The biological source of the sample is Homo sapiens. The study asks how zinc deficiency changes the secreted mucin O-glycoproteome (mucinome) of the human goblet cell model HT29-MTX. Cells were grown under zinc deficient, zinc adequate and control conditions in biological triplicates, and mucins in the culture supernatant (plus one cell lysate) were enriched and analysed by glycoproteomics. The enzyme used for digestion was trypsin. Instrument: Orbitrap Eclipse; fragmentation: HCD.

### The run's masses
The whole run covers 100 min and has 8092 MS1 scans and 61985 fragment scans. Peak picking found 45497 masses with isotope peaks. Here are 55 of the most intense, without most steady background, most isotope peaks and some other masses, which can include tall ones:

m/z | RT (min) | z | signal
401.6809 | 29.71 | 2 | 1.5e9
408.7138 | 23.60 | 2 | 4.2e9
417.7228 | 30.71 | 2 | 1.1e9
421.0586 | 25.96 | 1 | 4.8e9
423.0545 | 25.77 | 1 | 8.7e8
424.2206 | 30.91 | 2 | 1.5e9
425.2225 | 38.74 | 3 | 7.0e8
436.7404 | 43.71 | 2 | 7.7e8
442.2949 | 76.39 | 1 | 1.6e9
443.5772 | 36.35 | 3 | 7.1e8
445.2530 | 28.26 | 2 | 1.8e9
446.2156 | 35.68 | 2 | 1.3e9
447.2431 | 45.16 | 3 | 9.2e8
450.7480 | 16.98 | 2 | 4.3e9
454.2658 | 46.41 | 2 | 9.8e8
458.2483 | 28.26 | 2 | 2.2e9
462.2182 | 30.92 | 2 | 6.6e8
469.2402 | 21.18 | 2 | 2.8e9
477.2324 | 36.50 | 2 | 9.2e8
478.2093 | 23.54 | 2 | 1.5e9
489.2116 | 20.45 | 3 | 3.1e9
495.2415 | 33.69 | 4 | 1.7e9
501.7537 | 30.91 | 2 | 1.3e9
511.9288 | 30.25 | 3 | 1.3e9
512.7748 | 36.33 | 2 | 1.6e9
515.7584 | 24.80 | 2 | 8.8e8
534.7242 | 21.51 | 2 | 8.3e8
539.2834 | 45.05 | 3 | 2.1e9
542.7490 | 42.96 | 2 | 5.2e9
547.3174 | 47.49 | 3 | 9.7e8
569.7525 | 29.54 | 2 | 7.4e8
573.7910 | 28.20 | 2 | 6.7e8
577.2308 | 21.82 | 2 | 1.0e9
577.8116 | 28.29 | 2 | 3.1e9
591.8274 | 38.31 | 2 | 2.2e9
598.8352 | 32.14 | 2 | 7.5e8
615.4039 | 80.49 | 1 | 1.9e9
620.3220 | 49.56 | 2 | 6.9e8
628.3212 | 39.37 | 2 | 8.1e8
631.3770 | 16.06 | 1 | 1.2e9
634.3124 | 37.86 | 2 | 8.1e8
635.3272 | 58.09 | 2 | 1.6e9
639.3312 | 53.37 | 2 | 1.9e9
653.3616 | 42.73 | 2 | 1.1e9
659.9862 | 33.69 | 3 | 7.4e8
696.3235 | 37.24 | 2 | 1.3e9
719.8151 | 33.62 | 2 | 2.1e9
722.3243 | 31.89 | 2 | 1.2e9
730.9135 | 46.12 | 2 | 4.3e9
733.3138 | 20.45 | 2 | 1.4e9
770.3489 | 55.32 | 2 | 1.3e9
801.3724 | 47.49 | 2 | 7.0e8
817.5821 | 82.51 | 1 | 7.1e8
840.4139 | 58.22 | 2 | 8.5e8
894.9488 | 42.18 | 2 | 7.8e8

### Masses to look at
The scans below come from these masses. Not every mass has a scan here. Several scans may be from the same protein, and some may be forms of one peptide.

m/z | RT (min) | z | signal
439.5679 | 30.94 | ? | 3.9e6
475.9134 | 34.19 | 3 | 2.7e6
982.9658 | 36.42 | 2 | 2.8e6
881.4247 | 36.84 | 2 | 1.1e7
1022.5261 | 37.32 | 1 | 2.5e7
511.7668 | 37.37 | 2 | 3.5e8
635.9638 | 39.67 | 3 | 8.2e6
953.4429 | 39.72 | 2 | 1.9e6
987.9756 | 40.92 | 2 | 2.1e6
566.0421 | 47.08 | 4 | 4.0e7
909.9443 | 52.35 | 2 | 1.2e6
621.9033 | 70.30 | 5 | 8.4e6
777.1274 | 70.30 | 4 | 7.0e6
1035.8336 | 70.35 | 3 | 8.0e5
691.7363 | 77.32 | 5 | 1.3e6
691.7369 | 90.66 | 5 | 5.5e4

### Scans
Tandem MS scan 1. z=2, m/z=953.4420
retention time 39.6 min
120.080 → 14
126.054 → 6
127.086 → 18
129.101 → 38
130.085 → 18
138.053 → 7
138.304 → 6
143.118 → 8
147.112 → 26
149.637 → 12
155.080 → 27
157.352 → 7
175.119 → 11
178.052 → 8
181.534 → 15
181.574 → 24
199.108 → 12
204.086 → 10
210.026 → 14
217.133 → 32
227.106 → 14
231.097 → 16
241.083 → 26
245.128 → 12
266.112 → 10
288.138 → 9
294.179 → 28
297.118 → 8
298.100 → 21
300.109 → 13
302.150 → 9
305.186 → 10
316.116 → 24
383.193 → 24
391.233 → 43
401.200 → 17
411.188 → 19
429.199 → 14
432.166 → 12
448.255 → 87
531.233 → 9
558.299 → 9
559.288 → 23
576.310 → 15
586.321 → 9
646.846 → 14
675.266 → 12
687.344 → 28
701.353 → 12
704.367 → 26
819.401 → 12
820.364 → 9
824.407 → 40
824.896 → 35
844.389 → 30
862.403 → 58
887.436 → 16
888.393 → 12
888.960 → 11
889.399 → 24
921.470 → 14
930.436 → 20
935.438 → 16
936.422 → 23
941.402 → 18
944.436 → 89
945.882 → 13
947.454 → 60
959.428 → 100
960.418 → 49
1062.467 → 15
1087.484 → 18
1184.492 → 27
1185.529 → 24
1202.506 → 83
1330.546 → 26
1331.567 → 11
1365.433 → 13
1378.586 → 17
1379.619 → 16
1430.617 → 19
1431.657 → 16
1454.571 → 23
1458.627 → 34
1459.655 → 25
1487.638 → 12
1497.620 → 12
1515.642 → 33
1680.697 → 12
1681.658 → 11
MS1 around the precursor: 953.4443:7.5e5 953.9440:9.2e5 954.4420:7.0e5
Fragment matches: 120.080 -> immonium F, 127.086 -> int GP-28, 129.101 -> y1-18, 130.085 -> y1-17, 147.112 -> y1, 155.080 -> int GP, 217.133 -> int PF-28, 231.097 -> a2, 241.083 -> b2-18, 245.128 -> int PF, 294.179 -> y2, 298.100 -> b3-18, 302.150 -> int GPF, 316.116 -> b3, 391.233 -> y3, 401.200 -> a4, 411.188 -> b4-18, 429.199 -> b4, 432.166 -> int C[Carbamidomethyl]RN[Deamidated], 448.255 -> y4, 531.233 -> int VC[Carbamidomethyl]RN[Deamidated], 559.288 -> y5-17, 576.310 -> y5, 687.344 -> y6-17, 704.367 -> y6, 819.401 -> y7, 824.407 -> y14^2, 844.389 -> b7, 930.436 -> y8-17, 941.402 -> b8-18, 944.436 -> parent-18^2, 947.454 -> y8, 959.428 -> b8, 1062.467 -> y9, 1087.484 -> b9, 1184.492 -> b10-18, 1202.506 -> b10, 1330.546 -> b11, 1458.627 -> b12, 1459.655 -> y12-18, 1497.620 -> b13-18, 1515.642 -> b13
Rank 1: EEGLVC[Carbamidomethyl]RN[Deamidated]QDQQGPFK
Match probability: 95%

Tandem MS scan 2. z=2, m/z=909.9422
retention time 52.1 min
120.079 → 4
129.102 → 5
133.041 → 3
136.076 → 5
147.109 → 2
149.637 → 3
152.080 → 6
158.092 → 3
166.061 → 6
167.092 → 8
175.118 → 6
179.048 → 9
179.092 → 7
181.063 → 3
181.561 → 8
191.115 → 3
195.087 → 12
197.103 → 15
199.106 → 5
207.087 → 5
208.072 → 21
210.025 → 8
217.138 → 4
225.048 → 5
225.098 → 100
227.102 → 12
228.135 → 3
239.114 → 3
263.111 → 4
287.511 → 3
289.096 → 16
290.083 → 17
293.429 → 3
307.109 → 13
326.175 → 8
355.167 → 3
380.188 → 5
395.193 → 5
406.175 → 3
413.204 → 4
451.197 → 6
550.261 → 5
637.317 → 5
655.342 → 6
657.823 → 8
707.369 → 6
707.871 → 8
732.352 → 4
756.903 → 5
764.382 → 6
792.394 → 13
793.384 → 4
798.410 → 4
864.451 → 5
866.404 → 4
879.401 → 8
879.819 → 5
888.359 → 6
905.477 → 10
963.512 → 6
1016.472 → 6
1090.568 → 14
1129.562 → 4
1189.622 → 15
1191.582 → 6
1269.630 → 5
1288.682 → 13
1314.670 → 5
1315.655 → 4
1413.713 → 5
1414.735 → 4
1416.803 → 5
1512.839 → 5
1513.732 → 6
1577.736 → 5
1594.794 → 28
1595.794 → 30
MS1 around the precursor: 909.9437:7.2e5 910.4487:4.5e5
Fragment matches: 179.048 -> y1, 197.103 -> a2, 207.087 -> b2-18, 225.098 -> b2, 289.096 -> y2-18, 290.083 -> y2-17, 307.109 -> y2, 406.175 -> y3, 413.204 -> int PEVS, 451.197 -> b4, 550.261 -> b5, 657.823 -> b12^2, 707.369 -> b13^2, 707.871 -> b13^2+i, 756.903 -> b14^2, 1016.472 -> b9, 1129.562 -> b10, 1269.630 -> y11, 1314.670 -> b12, 1413.713 -> b13, 1577.736 -> y14-17, 1594.794 -> y14, 1595.794 -> y14+i
Rank 1: SHPEVSIEHLGQVVQC[Carbamidomethyl]
Match probability: 99%

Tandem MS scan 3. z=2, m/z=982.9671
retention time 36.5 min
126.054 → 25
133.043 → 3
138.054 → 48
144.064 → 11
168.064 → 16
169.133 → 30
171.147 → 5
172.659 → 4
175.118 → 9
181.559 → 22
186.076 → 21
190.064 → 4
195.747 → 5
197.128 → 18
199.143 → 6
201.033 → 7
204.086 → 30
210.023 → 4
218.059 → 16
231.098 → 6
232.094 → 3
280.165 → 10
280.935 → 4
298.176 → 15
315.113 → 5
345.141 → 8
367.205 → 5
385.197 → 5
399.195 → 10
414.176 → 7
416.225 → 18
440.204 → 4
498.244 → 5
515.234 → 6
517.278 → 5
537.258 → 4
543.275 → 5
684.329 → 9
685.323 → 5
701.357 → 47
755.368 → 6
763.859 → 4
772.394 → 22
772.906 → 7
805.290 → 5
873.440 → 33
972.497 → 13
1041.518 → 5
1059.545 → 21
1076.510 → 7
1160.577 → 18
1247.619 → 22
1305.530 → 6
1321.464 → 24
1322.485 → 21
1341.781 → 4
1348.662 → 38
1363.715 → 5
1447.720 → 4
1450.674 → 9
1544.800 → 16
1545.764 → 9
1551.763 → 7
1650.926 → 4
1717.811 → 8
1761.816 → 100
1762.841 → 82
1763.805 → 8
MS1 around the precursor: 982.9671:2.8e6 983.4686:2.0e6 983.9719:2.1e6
Fragment matches: 133.043 -> immonium C(cam), 138.054 -> HexNAc fragment oxonium, 144.064 -> HexNAc fragment oxonium, 168.064 -> HexNAc-2H2O oxonium, 169.133 -> int PV-28, 175.118 -> y1, 186.076 -> HexNAc-H2O oxonium, 190.064 -> a2, 197.128 -> int PV, 204.086 -> HexNAc oxonium, 218.059 -> b2, 280.165 -> int PVT-18, 298.176 -> int PVT, 315.113 -> b3, 399.195 -> y4-17, 414.176 -> b4, 416.225 -> y4, 515.234 -> b5, 517.278 -> y5, 684.329 -> y7-17, 701.357 -> y7, 755.368 -> y8-17, 772.394 -> y8, 772.906 -> y16^2, 873.440 -> y9, 972.497 -> y10, 1041.518 -> y11-18, 1059.545 -> y11, 1160.577 -> y12, 1247.619 -> y13, 1348.662 -> y14, 1447.720 -> y15, 1544.800 -> y16, 1761.816 -> Y0
Rank 1: GC[Carbamidomethyl]PVTSTSVTAPSTPSGR + O-linked sugar of composition HexNAc1 (+203.079 Da) (site open)
Match probability: 90%

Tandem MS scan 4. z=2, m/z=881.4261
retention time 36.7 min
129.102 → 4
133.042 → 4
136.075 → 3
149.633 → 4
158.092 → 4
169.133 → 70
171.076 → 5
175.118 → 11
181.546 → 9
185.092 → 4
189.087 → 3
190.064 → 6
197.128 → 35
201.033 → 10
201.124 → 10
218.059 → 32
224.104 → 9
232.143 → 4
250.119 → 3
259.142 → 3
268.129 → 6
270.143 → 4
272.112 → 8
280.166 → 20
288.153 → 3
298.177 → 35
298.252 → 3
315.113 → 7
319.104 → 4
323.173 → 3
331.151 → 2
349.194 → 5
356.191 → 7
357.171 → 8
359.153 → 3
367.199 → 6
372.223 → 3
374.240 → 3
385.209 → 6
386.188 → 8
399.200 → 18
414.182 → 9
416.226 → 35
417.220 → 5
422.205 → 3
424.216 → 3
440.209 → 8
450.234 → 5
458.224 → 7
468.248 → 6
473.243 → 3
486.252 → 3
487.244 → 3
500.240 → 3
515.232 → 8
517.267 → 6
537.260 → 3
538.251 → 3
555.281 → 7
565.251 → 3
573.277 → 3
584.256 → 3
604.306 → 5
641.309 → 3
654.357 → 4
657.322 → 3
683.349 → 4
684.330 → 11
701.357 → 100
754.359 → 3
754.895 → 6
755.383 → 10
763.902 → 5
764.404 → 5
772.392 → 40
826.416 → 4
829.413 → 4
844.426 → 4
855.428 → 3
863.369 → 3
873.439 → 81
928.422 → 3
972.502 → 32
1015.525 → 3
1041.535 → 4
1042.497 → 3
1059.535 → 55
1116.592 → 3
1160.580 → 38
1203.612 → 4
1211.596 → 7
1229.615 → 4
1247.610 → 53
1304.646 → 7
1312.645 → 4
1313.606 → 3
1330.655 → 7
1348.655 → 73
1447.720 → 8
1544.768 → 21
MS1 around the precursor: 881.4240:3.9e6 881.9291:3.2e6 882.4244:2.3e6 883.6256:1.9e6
Fragment matches: 133.042 -> immonium C(cam), 158.092 -> y1-17, 169.133 -> int PV-28, 171.076 -> int TS-18, 175.118 -> y1, 185.092 -> int PS, 189.087 -> int TS, 190.064 -> a2, 197.128 -> int PV, 201.124 -> int VT, 218.059 -> b2, 232.143 -> y2, 270.143 -> int TAP, 280.166 -> int PVT-18, 288.153 -> int VTS, 298.177 -> int PVT, 315.113 -> b3, 385.209 -> int PVTS, 399.200 -> y4-17, 414.182 -> b4, 416.226 -> y4, 486.252 -> int PVTST, 500.240 -> y5-17, 515.232 -> b5, 517.267 -> y5, 584.256 -> b6-18, 604.306 -> y6, 683.349 -> y7-18, 684.330 -> y7-17, 701.357 -> y7, 755.383 -> y8-17, 763.902 -> y16-18^2, 764.404 -> y16-18^2+i, 772.392 -> y8, 855.428 -> y9-18, 873.439 -> y9, 972.502 -> y10, 1041.535 -> y11-18, 1042.497 -> y11-17, 1059.535 -> y11, 1160.580 -> y12, 1229.615 -> y13-18, 1247.610 -> y13, 1330.655 -> y14-18, 1348.655 -> y14, 1447.720 -> y15, 1544.768 -> y16
Rank 1: GC[Carbamidomethyl]PVTSTSVTAPSTPSGR
Match probability: 99%

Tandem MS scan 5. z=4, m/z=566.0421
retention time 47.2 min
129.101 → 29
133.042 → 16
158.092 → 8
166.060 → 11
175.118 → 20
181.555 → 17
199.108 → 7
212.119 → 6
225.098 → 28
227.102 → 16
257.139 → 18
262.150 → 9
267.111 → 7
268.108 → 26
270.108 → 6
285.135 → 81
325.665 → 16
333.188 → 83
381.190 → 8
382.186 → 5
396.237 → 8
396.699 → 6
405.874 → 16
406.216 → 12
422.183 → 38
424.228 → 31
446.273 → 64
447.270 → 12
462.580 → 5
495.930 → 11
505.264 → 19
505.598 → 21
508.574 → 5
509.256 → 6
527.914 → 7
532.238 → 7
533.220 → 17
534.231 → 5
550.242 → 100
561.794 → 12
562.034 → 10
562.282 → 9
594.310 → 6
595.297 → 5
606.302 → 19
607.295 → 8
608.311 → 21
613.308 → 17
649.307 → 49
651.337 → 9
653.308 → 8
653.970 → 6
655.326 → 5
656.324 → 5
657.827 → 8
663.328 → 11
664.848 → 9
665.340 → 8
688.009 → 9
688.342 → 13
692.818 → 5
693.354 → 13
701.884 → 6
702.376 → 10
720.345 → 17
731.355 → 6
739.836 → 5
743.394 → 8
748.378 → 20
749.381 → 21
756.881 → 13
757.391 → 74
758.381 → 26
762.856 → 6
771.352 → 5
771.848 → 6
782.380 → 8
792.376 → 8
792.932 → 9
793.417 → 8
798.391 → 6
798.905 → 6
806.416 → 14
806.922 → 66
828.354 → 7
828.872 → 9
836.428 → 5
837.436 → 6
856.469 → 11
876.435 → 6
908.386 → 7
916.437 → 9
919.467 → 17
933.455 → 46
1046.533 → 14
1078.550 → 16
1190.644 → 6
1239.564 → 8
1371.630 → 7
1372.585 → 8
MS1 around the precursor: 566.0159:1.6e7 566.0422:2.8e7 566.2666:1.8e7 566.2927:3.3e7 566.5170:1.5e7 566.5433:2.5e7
Fragment matches: 133.042 -> immonium C(cam), 158.092 -> y1-17, 175.118 -> y1, 199.108 -> int PE-28, 225.098 -> int SH, 227.102 -> int PE, 262.150 -> y2, 267.111 -> y4-17^2, 325.665 -> b6^2, 396.237 -> a4, 405.874 -> b11^3, 406.216 -> b4-18, 422.183 -> y3, 424.228 -> b4, 462.580 -> b13^3, 505.264 -> b14^3, 505.598 -> b14^3+i, 532.238 -> y4-18, 533.220 -> y4-17, 550.242 -> y4, 561.794 -> parent-17^4, 608.311 -> b11^2, 613.308 -> y16^3, 649.307 -> y5, 655.326 -> int PEVSIE, 664.848 -> b12^2, 688.009 -> y18^3, 688.342 -> y18^3+i, 693.354 -> b13^2, 731.355 -> y6-17, 748.378 -> y6, 749.381 -> b7, 756.881 -> y13^2, 757.391 -> b14^2, 806.416 -> y14^2, 806.922 -> b15^2, 836.428 -> b8, 837.436 -> b8+i, 856.469 -> b16^2, 876.435 -> y7, 916.437 -> y8-17, 919.467 -> y16^2, 933.455 -> y8, 1046.533 -> y9, 1078.550 -> b10
Rank 1: AKSHPEVSIEHLGQVVQC[Carbamidomethyl]SR
Match probability: 99%
Likely co-fragmented peptide: FHPGDVIYHTTDGTGGC[Carbamidomethyl]ISAR [z=4] - 285.135 -> b2, 333.188 -> y3, 382.186 -> b3, 446.273 -> y4, 606.302 -> y5, 663.328 -> y6, 720.345 -> y7

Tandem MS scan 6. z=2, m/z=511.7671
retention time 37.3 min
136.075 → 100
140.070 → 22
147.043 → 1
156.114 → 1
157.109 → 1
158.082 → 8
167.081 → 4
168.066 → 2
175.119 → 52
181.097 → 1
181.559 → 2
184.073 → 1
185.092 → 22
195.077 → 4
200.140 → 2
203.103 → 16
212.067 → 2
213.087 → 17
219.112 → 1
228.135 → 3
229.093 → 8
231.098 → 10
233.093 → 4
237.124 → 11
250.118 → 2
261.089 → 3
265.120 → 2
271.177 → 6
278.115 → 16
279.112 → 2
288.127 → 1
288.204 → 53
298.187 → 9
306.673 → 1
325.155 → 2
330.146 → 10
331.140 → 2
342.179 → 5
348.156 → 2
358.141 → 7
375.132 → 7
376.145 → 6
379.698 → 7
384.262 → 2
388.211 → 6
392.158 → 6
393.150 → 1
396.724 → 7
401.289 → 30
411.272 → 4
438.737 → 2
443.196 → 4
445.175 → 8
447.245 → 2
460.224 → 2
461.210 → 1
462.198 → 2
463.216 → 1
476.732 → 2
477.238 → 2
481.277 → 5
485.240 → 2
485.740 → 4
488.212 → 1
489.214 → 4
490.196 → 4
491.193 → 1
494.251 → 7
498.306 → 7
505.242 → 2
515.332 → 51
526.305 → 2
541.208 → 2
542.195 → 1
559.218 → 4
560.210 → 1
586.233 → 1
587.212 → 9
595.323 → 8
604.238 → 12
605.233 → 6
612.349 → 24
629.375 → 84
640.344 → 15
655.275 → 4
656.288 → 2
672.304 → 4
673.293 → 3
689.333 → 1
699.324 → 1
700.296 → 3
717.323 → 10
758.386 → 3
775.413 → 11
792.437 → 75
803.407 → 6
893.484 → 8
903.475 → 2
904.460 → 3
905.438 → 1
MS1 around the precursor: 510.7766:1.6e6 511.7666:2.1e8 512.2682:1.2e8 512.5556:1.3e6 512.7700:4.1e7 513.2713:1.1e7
Fragment matches: 136.075 -> immonium Y, 157.109 -> y1-18, 175.119 -> y1, 200.140 -> int NI-28, 203.103 -> a2, 213.087 -> b2-18, 228.135 -> int NI, 229.093 -> int NN, 231.098 -> b2, 237.124 -> int TY-28, 250.118 -> int YN-28, 265.120 -> int TY, 271.177 -> y2-17, 278.115 -> int YN, 288.204 -> y2, 306.673 -> y5-17^2, 342.179 -> int NNI, 376.145 -> b3-18, 384.262 -> y3-17, 388.211 -> y6-17^2, 392.158 -> int YNN, 396.724 -> y6^2, 401.289 -> y3, 438.737 -> y7-17^2, 447.245 -> y7^2, 490.196 -> b4-18, 498.306 -> y4-17, 505.242 -> int YNNI, 515.332 -> y4, 604.238 -> b5-18, 612.349 -> y5-17, 629.375 -> y5, 717.323 -> b6-18, 775.413 -> y6-17, 792.437 -> y6, 893.484 -> y7
Rank 1: ETYNNIIR
Match probability: 99%

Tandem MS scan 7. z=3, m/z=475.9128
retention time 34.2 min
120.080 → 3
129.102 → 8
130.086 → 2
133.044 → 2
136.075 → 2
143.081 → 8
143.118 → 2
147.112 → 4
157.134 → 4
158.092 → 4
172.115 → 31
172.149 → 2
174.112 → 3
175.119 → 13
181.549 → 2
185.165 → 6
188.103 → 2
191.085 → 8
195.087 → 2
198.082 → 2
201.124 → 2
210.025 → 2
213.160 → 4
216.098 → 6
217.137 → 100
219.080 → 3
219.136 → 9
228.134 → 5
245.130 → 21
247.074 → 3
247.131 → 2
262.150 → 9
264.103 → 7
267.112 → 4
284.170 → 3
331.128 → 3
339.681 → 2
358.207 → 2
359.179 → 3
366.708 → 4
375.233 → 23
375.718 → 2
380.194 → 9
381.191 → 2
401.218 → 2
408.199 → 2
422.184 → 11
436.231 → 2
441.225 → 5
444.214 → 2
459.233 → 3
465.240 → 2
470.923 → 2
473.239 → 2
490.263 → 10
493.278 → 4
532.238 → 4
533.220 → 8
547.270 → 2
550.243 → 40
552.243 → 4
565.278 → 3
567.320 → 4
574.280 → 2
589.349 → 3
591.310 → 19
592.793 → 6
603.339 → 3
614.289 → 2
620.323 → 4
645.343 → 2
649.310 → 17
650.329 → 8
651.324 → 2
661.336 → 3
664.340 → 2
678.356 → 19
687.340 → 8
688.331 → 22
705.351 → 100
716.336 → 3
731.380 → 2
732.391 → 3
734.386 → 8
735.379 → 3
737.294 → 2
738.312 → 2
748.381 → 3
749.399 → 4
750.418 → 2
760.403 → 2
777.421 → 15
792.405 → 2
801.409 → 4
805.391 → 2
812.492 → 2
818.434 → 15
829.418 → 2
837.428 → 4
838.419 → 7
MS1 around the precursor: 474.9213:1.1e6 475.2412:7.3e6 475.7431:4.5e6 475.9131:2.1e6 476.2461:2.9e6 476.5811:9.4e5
Compared with scan 5, this peptide measures about 835.42 Da lighter. Recurring here: scan 5's y1, y2, y3, y4, y5 and y6. Moved by the same mass, divided by the ion's charge: scan 5's b14^2 to 339.681 (b6^2 here).
Fragment matches: 133.044 -> immonium C(cam), 158.092 -> y1-17, 175.119 -> y1, 262.150 -> y2, 267.112 -> y4-17^2, 339.681 -> b6^2, 380.194 -> b3, 422.184 -> y3, 436.231 -> int HLGQ, 493.278 -> b4, 532.238 -> y4-18, 533.220 -> y4-17, 550.243 -> y4, 574.280 -> b10-17^2, 649.310 -> y5, 661.336 -> b6-17, 678.356 -> b6, 748.381 -> y6, 760.403 -> b7-17, 777.421 -> b7
Rank 1: IEHLGQVVQC[Carbamidomethyl]SR
Match probability: 99%

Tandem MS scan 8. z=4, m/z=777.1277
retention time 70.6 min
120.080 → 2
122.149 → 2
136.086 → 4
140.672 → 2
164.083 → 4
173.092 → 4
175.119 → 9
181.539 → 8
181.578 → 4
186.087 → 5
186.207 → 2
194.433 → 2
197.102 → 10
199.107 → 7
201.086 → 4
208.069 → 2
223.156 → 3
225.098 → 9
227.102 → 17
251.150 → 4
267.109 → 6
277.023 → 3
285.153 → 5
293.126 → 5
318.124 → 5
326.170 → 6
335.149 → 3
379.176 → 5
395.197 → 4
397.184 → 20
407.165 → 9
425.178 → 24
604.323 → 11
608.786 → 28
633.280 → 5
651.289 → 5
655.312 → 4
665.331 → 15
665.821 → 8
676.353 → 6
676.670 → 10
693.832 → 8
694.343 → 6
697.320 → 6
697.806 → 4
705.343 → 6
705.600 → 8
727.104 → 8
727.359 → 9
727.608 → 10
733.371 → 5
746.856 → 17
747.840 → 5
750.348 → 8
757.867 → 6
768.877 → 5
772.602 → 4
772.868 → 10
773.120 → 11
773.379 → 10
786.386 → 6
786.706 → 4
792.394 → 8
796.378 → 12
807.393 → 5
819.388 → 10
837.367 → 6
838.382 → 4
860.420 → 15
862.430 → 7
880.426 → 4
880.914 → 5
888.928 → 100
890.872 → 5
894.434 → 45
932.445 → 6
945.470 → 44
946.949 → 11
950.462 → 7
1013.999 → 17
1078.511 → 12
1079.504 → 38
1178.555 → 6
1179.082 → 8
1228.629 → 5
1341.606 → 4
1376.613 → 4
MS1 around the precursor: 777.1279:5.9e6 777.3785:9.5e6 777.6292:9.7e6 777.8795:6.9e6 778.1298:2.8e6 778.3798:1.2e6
Fragment matches: 173.092 -> a2, 175.119 -> y1, 186.087 -> int GQ, 197.102 -> int SH-28, 199.107 -> int PE-28, 201.086 -> b2, 223.156 -> int HL-28, 225.098 -> int SH, 227.102 -> int PE, 251.150 -> int HL, 267.109 -> int EH, 285.153 -> int GQV, 318.124 -> y2-17, 326.170 -> int PEV, 335.149 -> y2, 397.184 -> a4, 407.165 -> b4-18, 425.178 -> b4, 604.323 -> y5, 608.786 -> b11^2, 633.280 -> y10^2, 665.331 -> b12^2, 693.832 -> b13^2, 697.320 -> y11^2, 727.104 -> y25^4, 727.359 -> y25^4+i, 727.608 -> y25^4+2i, 733.371 -> y6, 746.856 -> y12^2, 750.348 -> b7, 757.867 -> b14^2, 772.868 -> parent-17^4, 773.120 -> parent-17^4+i, 796.378 -> y13^2, 807.393 -> b15^2, 837.367 -> b8, 860.420 -> y14^2, 880.426 -> y15-17^2, 888.928 -> y15^2, 894.434 -> y23^3, 932.445 -> b9-18, 945.470 -> y16^2, 950.462 -> b9, 1013.999 -> y17^2, 1078.511 -> y18^2, 1079.504 -> b10, 1178.555 -> y20^2, 1376.613 -> y11-17
Rank 1: AESHPEVSIEHLGQVVQC[Carbamidomethyl]SREEGLVC[Carbamidomethyl]R
Match probability: 99%

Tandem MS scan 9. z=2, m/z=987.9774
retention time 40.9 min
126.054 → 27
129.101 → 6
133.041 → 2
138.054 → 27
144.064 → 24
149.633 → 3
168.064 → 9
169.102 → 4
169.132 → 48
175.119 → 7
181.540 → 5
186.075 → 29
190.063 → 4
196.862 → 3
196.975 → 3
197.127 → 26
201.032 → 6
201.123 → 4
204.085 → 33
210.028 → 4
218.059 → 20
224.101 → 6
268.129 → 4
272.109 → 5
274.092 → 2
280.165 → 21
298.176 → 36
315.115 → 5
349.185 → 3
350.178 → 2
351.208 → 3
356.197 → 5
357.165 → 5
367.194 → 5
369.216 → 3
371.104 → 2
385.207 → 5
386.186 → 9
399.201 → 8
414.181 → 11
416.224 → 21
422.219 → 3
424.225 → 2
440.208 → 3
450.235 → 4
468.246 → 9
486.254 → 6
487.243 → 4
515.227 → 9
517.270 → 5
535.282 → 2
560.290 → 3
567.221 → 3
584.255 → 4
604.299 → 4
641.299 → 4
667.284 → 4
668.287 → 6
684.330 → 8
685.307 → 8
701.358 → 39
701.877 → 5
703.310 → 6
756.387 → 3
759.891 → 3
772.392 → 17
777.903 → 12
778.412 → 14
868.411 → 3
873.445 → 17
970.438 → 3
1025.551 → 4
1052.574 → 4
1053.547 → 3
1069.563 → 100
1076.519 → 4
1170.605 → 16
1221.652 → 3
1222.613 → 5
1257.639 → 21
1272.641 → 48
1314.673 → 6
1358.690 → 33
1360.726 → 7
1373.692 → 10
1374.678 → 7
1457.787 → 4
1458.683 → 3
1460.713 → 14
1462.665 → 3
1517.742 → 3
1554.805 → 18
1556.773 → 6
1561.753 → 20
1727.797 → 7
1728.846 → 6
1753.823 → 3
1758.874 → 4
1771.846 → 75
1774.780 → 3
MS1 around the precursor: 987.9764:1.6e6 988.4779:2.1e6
Fragment matches: 133.041 -> immonium C(cam), 138.054 -> HexNAc fragment oxonium, 144.064 -> HexNAc fragment oxonium, 168.064 -> HexNAc-2H2O oxonium, 169.132 -> int PV-28, 175.119 -> y1, 186.075 -> HexNAc-H2O oxonium, 190.063 -> a2, 197.127 -> int PV, 201.123 -> int VT, 204.085 -> HexNAc oxonium, 218.059 -> b2, 280.165 -> int PVT-18, 298.176 -> int PVT, 315.115 -> b3, 385.207 -> int PVTS, 386.186 -> a4, 399.201 -> y4-17, 414.181 -> b4, 416.224 -> y4, 486.254 -> int PVTST, 515.227 -> b5, 517.270 -> y5, 535.282 -> y11^2, 584.255 -> b6-18, 604.299 -> y6, 684.330 -> y7-17, 685.307 -> b7-18, 701.358 -> y7, 703.310 -> b7, 772.392 -> y8, 777.903 -> y16^2, 873.445 -> y9, 1069.563 -> y11, 1170.605 -> y12, 1257.639 -> y13, 1358.690 -> y14, 1554.805 -> y16, 1771.846 -> Y0
Rank 1: GC[Carbamidomethyl]PVTSTPVTAPSTPSGR and O-linked sugar of composition HexNAc1 (+203.079 Da), position not fixed by the fragments
Match probability: 90%

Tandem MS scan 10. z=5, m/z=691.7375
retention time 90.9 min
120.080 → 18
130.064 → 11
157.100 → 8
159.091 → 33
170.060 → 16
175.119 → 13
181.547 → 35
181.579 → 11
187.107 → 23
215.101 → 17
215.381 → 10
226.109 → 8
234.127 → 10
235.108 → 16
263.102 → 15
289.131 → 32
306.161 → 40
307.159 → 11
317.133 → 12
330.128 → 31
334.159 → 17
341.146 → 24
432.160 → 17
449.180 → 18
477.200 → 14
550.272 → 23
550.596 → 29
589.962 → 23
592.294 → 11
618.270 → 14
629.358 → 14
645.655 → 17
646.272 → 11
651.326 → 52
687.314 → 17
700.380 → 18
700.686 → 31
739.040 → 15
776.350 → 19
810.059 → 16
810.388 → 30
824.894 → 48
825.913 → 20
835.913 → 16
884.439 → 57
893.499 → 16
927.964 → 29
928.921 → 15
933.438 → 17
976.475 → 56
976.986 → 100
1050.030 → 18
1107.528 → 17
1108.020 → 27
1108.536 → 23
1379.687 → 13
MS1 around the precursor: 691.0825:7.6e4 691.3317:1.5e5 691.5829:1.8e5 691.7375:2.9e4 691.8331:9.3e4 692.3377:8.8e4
Fragment matches: 120.080 -> immonium F, 159.091 -> immonium W, 175.119 -> y1, 449.180 -> int WFD, 589.962 -> y16^3, 651.326 -> y18^3, 835.913 -> y15^2, 884.439 -> y16^2, 927.964 -> y17^2, 976.475 -> y18^2, 1107.528 -> y20^2, 1379.687 -> y12
Rank 1: C[Carbamidomethyl]TWTKWFDIDFPSPGPHGGDKETYNNIIR with an M+3 precursor
Match probability: 90%

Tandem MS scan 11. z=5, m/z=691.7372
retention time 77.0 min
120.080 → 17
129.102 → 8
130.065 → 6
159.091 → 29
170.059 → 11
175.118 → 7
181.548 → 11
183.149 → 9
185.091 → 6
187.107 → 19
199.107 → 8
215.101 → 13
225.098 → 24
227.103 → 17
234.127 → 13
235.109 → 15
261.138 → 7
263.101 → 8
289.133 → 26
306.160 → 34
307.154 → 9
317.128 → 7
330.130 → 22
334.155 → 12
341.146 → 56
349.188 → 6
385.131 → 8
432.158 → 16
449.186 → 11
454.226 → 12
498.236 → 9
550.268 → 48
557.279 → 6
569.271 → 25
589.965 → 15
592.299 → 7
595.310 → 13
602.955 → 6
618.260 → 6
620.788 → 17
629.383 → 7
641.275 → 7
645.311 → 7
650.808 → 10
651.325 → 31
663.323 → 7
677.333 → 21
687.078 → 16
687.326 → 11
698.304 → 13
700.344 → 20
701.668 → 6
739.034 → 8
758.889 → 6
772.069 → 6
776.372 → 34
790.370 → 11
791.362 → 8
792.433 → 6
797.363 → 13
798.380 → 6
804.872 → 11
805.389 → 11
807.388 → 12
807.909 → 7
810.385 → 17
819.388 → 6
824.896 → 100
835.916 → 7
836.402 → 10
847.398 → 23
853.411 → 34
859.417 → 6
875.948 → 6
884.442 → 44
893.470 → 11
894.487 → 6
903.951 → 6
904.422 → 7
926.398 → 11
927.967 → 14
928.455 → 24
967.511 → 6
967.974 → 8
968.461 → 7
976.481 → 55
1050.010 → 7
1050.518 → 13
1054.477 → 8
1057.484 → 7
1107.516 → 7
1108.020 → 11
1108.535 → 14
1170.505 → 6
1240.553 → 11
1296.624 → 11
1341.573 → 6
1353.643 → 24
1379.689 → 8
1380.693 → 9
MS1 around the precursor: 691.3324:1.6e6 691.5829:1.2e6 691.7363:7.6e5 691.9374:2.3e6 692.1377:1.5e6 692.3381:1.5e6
Fragment matches: 120.080 -> immonium F, 159.091 -> immonium W, 175.118 -> y1, 589.965 -> y16^3, 629.383 -> y5, 651.325 -> y18^3, 700.344 -> y19^3, 758.889 -> y13^2, 776.372 -> y21^3, 790.370 -> b12-18^2, 792.433 -> y6, 835.916 -> y15^2, 884.442 -> y16^2, 893.470 -> y7, 927.967 -> y17^2, 967.974 -> y18-17^2, 968.461 -> y25^3, 976.481 -> y18^2, 1050.010 -> y19^2, 1050.518 -> y19^2+i, 1107.516 -> y20^2, 1108.020 -> y20^2+i, 1379.689 -> y12, 1380.693 -> y12+i
Rank 1: C[Carbamidomethyl]TWTKWFDIDFPSPGPHGGDKETYNNIIR with an M+3 precursor
Match probability: 90%

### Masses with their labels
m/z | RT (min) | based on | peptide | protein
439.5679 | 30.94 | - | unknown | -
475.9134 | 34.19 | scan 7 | IEHLGQVVQC[Carbamidomethyl]SR | MUC5AC
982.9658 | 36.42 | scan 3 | GC[Carbamidomethyl]PVTSTSVTAPSTPSGR with O-linked sugar of composition HexNAc1 (+203.079 Da); the site is not settled | MUC5AC
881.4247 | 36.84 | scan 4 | GC[Carbamidomethyl]PVTSTSVTAPSTPSGR | MUC5AC
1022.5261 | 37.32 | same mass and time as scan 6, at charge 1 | ETYNNIIR | MUC5AC
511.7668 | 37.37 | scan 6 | ETYNNIIR | MUC5AC
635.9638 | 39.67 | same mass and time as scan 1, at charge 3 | EEGLVC[Carbamidomethyl]RN[Deamidated]QDQQGPFK | MUC5AC
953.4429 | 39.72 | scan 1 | EEGLVC[Carbamidomethyl]RN[Deamidated]QDQQGPFK | MUC5AC
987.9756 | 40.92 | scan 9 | GC[Carbamidomethyl]PVTSTPVTAPSTPSGR + O-linked sugar of composition HexNAc1 (+203.079 Da) (site open) | MUC5AC
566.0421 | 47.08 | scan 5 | AKSHPEVSIEHLGQVVQC[Carbamidomethyl]SR | MUC5AC
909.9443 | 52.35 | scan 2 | SHPEVSIEHLGQVVQC[Carbamidomethyl] | MUC5AC
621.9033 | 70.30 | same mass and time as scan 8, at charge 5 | AESHPEVSIEHLGQVVQC[Carbamidomethyl]SREEGLVC[Carbamidomethyl]R | MUC5AC
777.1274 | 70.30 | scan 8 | AESHPEVSIEHLGQVVQC[Carbamidomethyl]SREEGLVC[Carbamidomethyl]R | MUC5AC
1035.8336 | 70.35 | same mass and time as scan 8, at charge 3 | AESHPEVSIEHLGQVVQC[Carbamidomethyl]SREEGLVC[Carbamidomethyl]R | MUC5AC
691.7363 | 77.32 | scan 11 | C[Carbamidomethyl]TWTKWFDIDFPSPGPHGGDKETYNNIIR with an M+3 precursor | MUC5AC
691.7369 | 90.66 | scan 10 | C[Carbamidomethyl]TWTKWFDIDFPSPGPHGGDKETYNNIIR with an M+3 precursor | MUC5AC

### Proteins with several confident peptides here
- Scans 1, 2, 3, 4, 5, 6, 7, 8, 9, 10 and 11: 9 peptides of Mucin-5AC (MUC5AC, P98088). These scans cover residues 1768-1775, 1794-1829, 2219-2236, 3226-3254, 3273-3299 and 3623-3640 of its 5654 residues.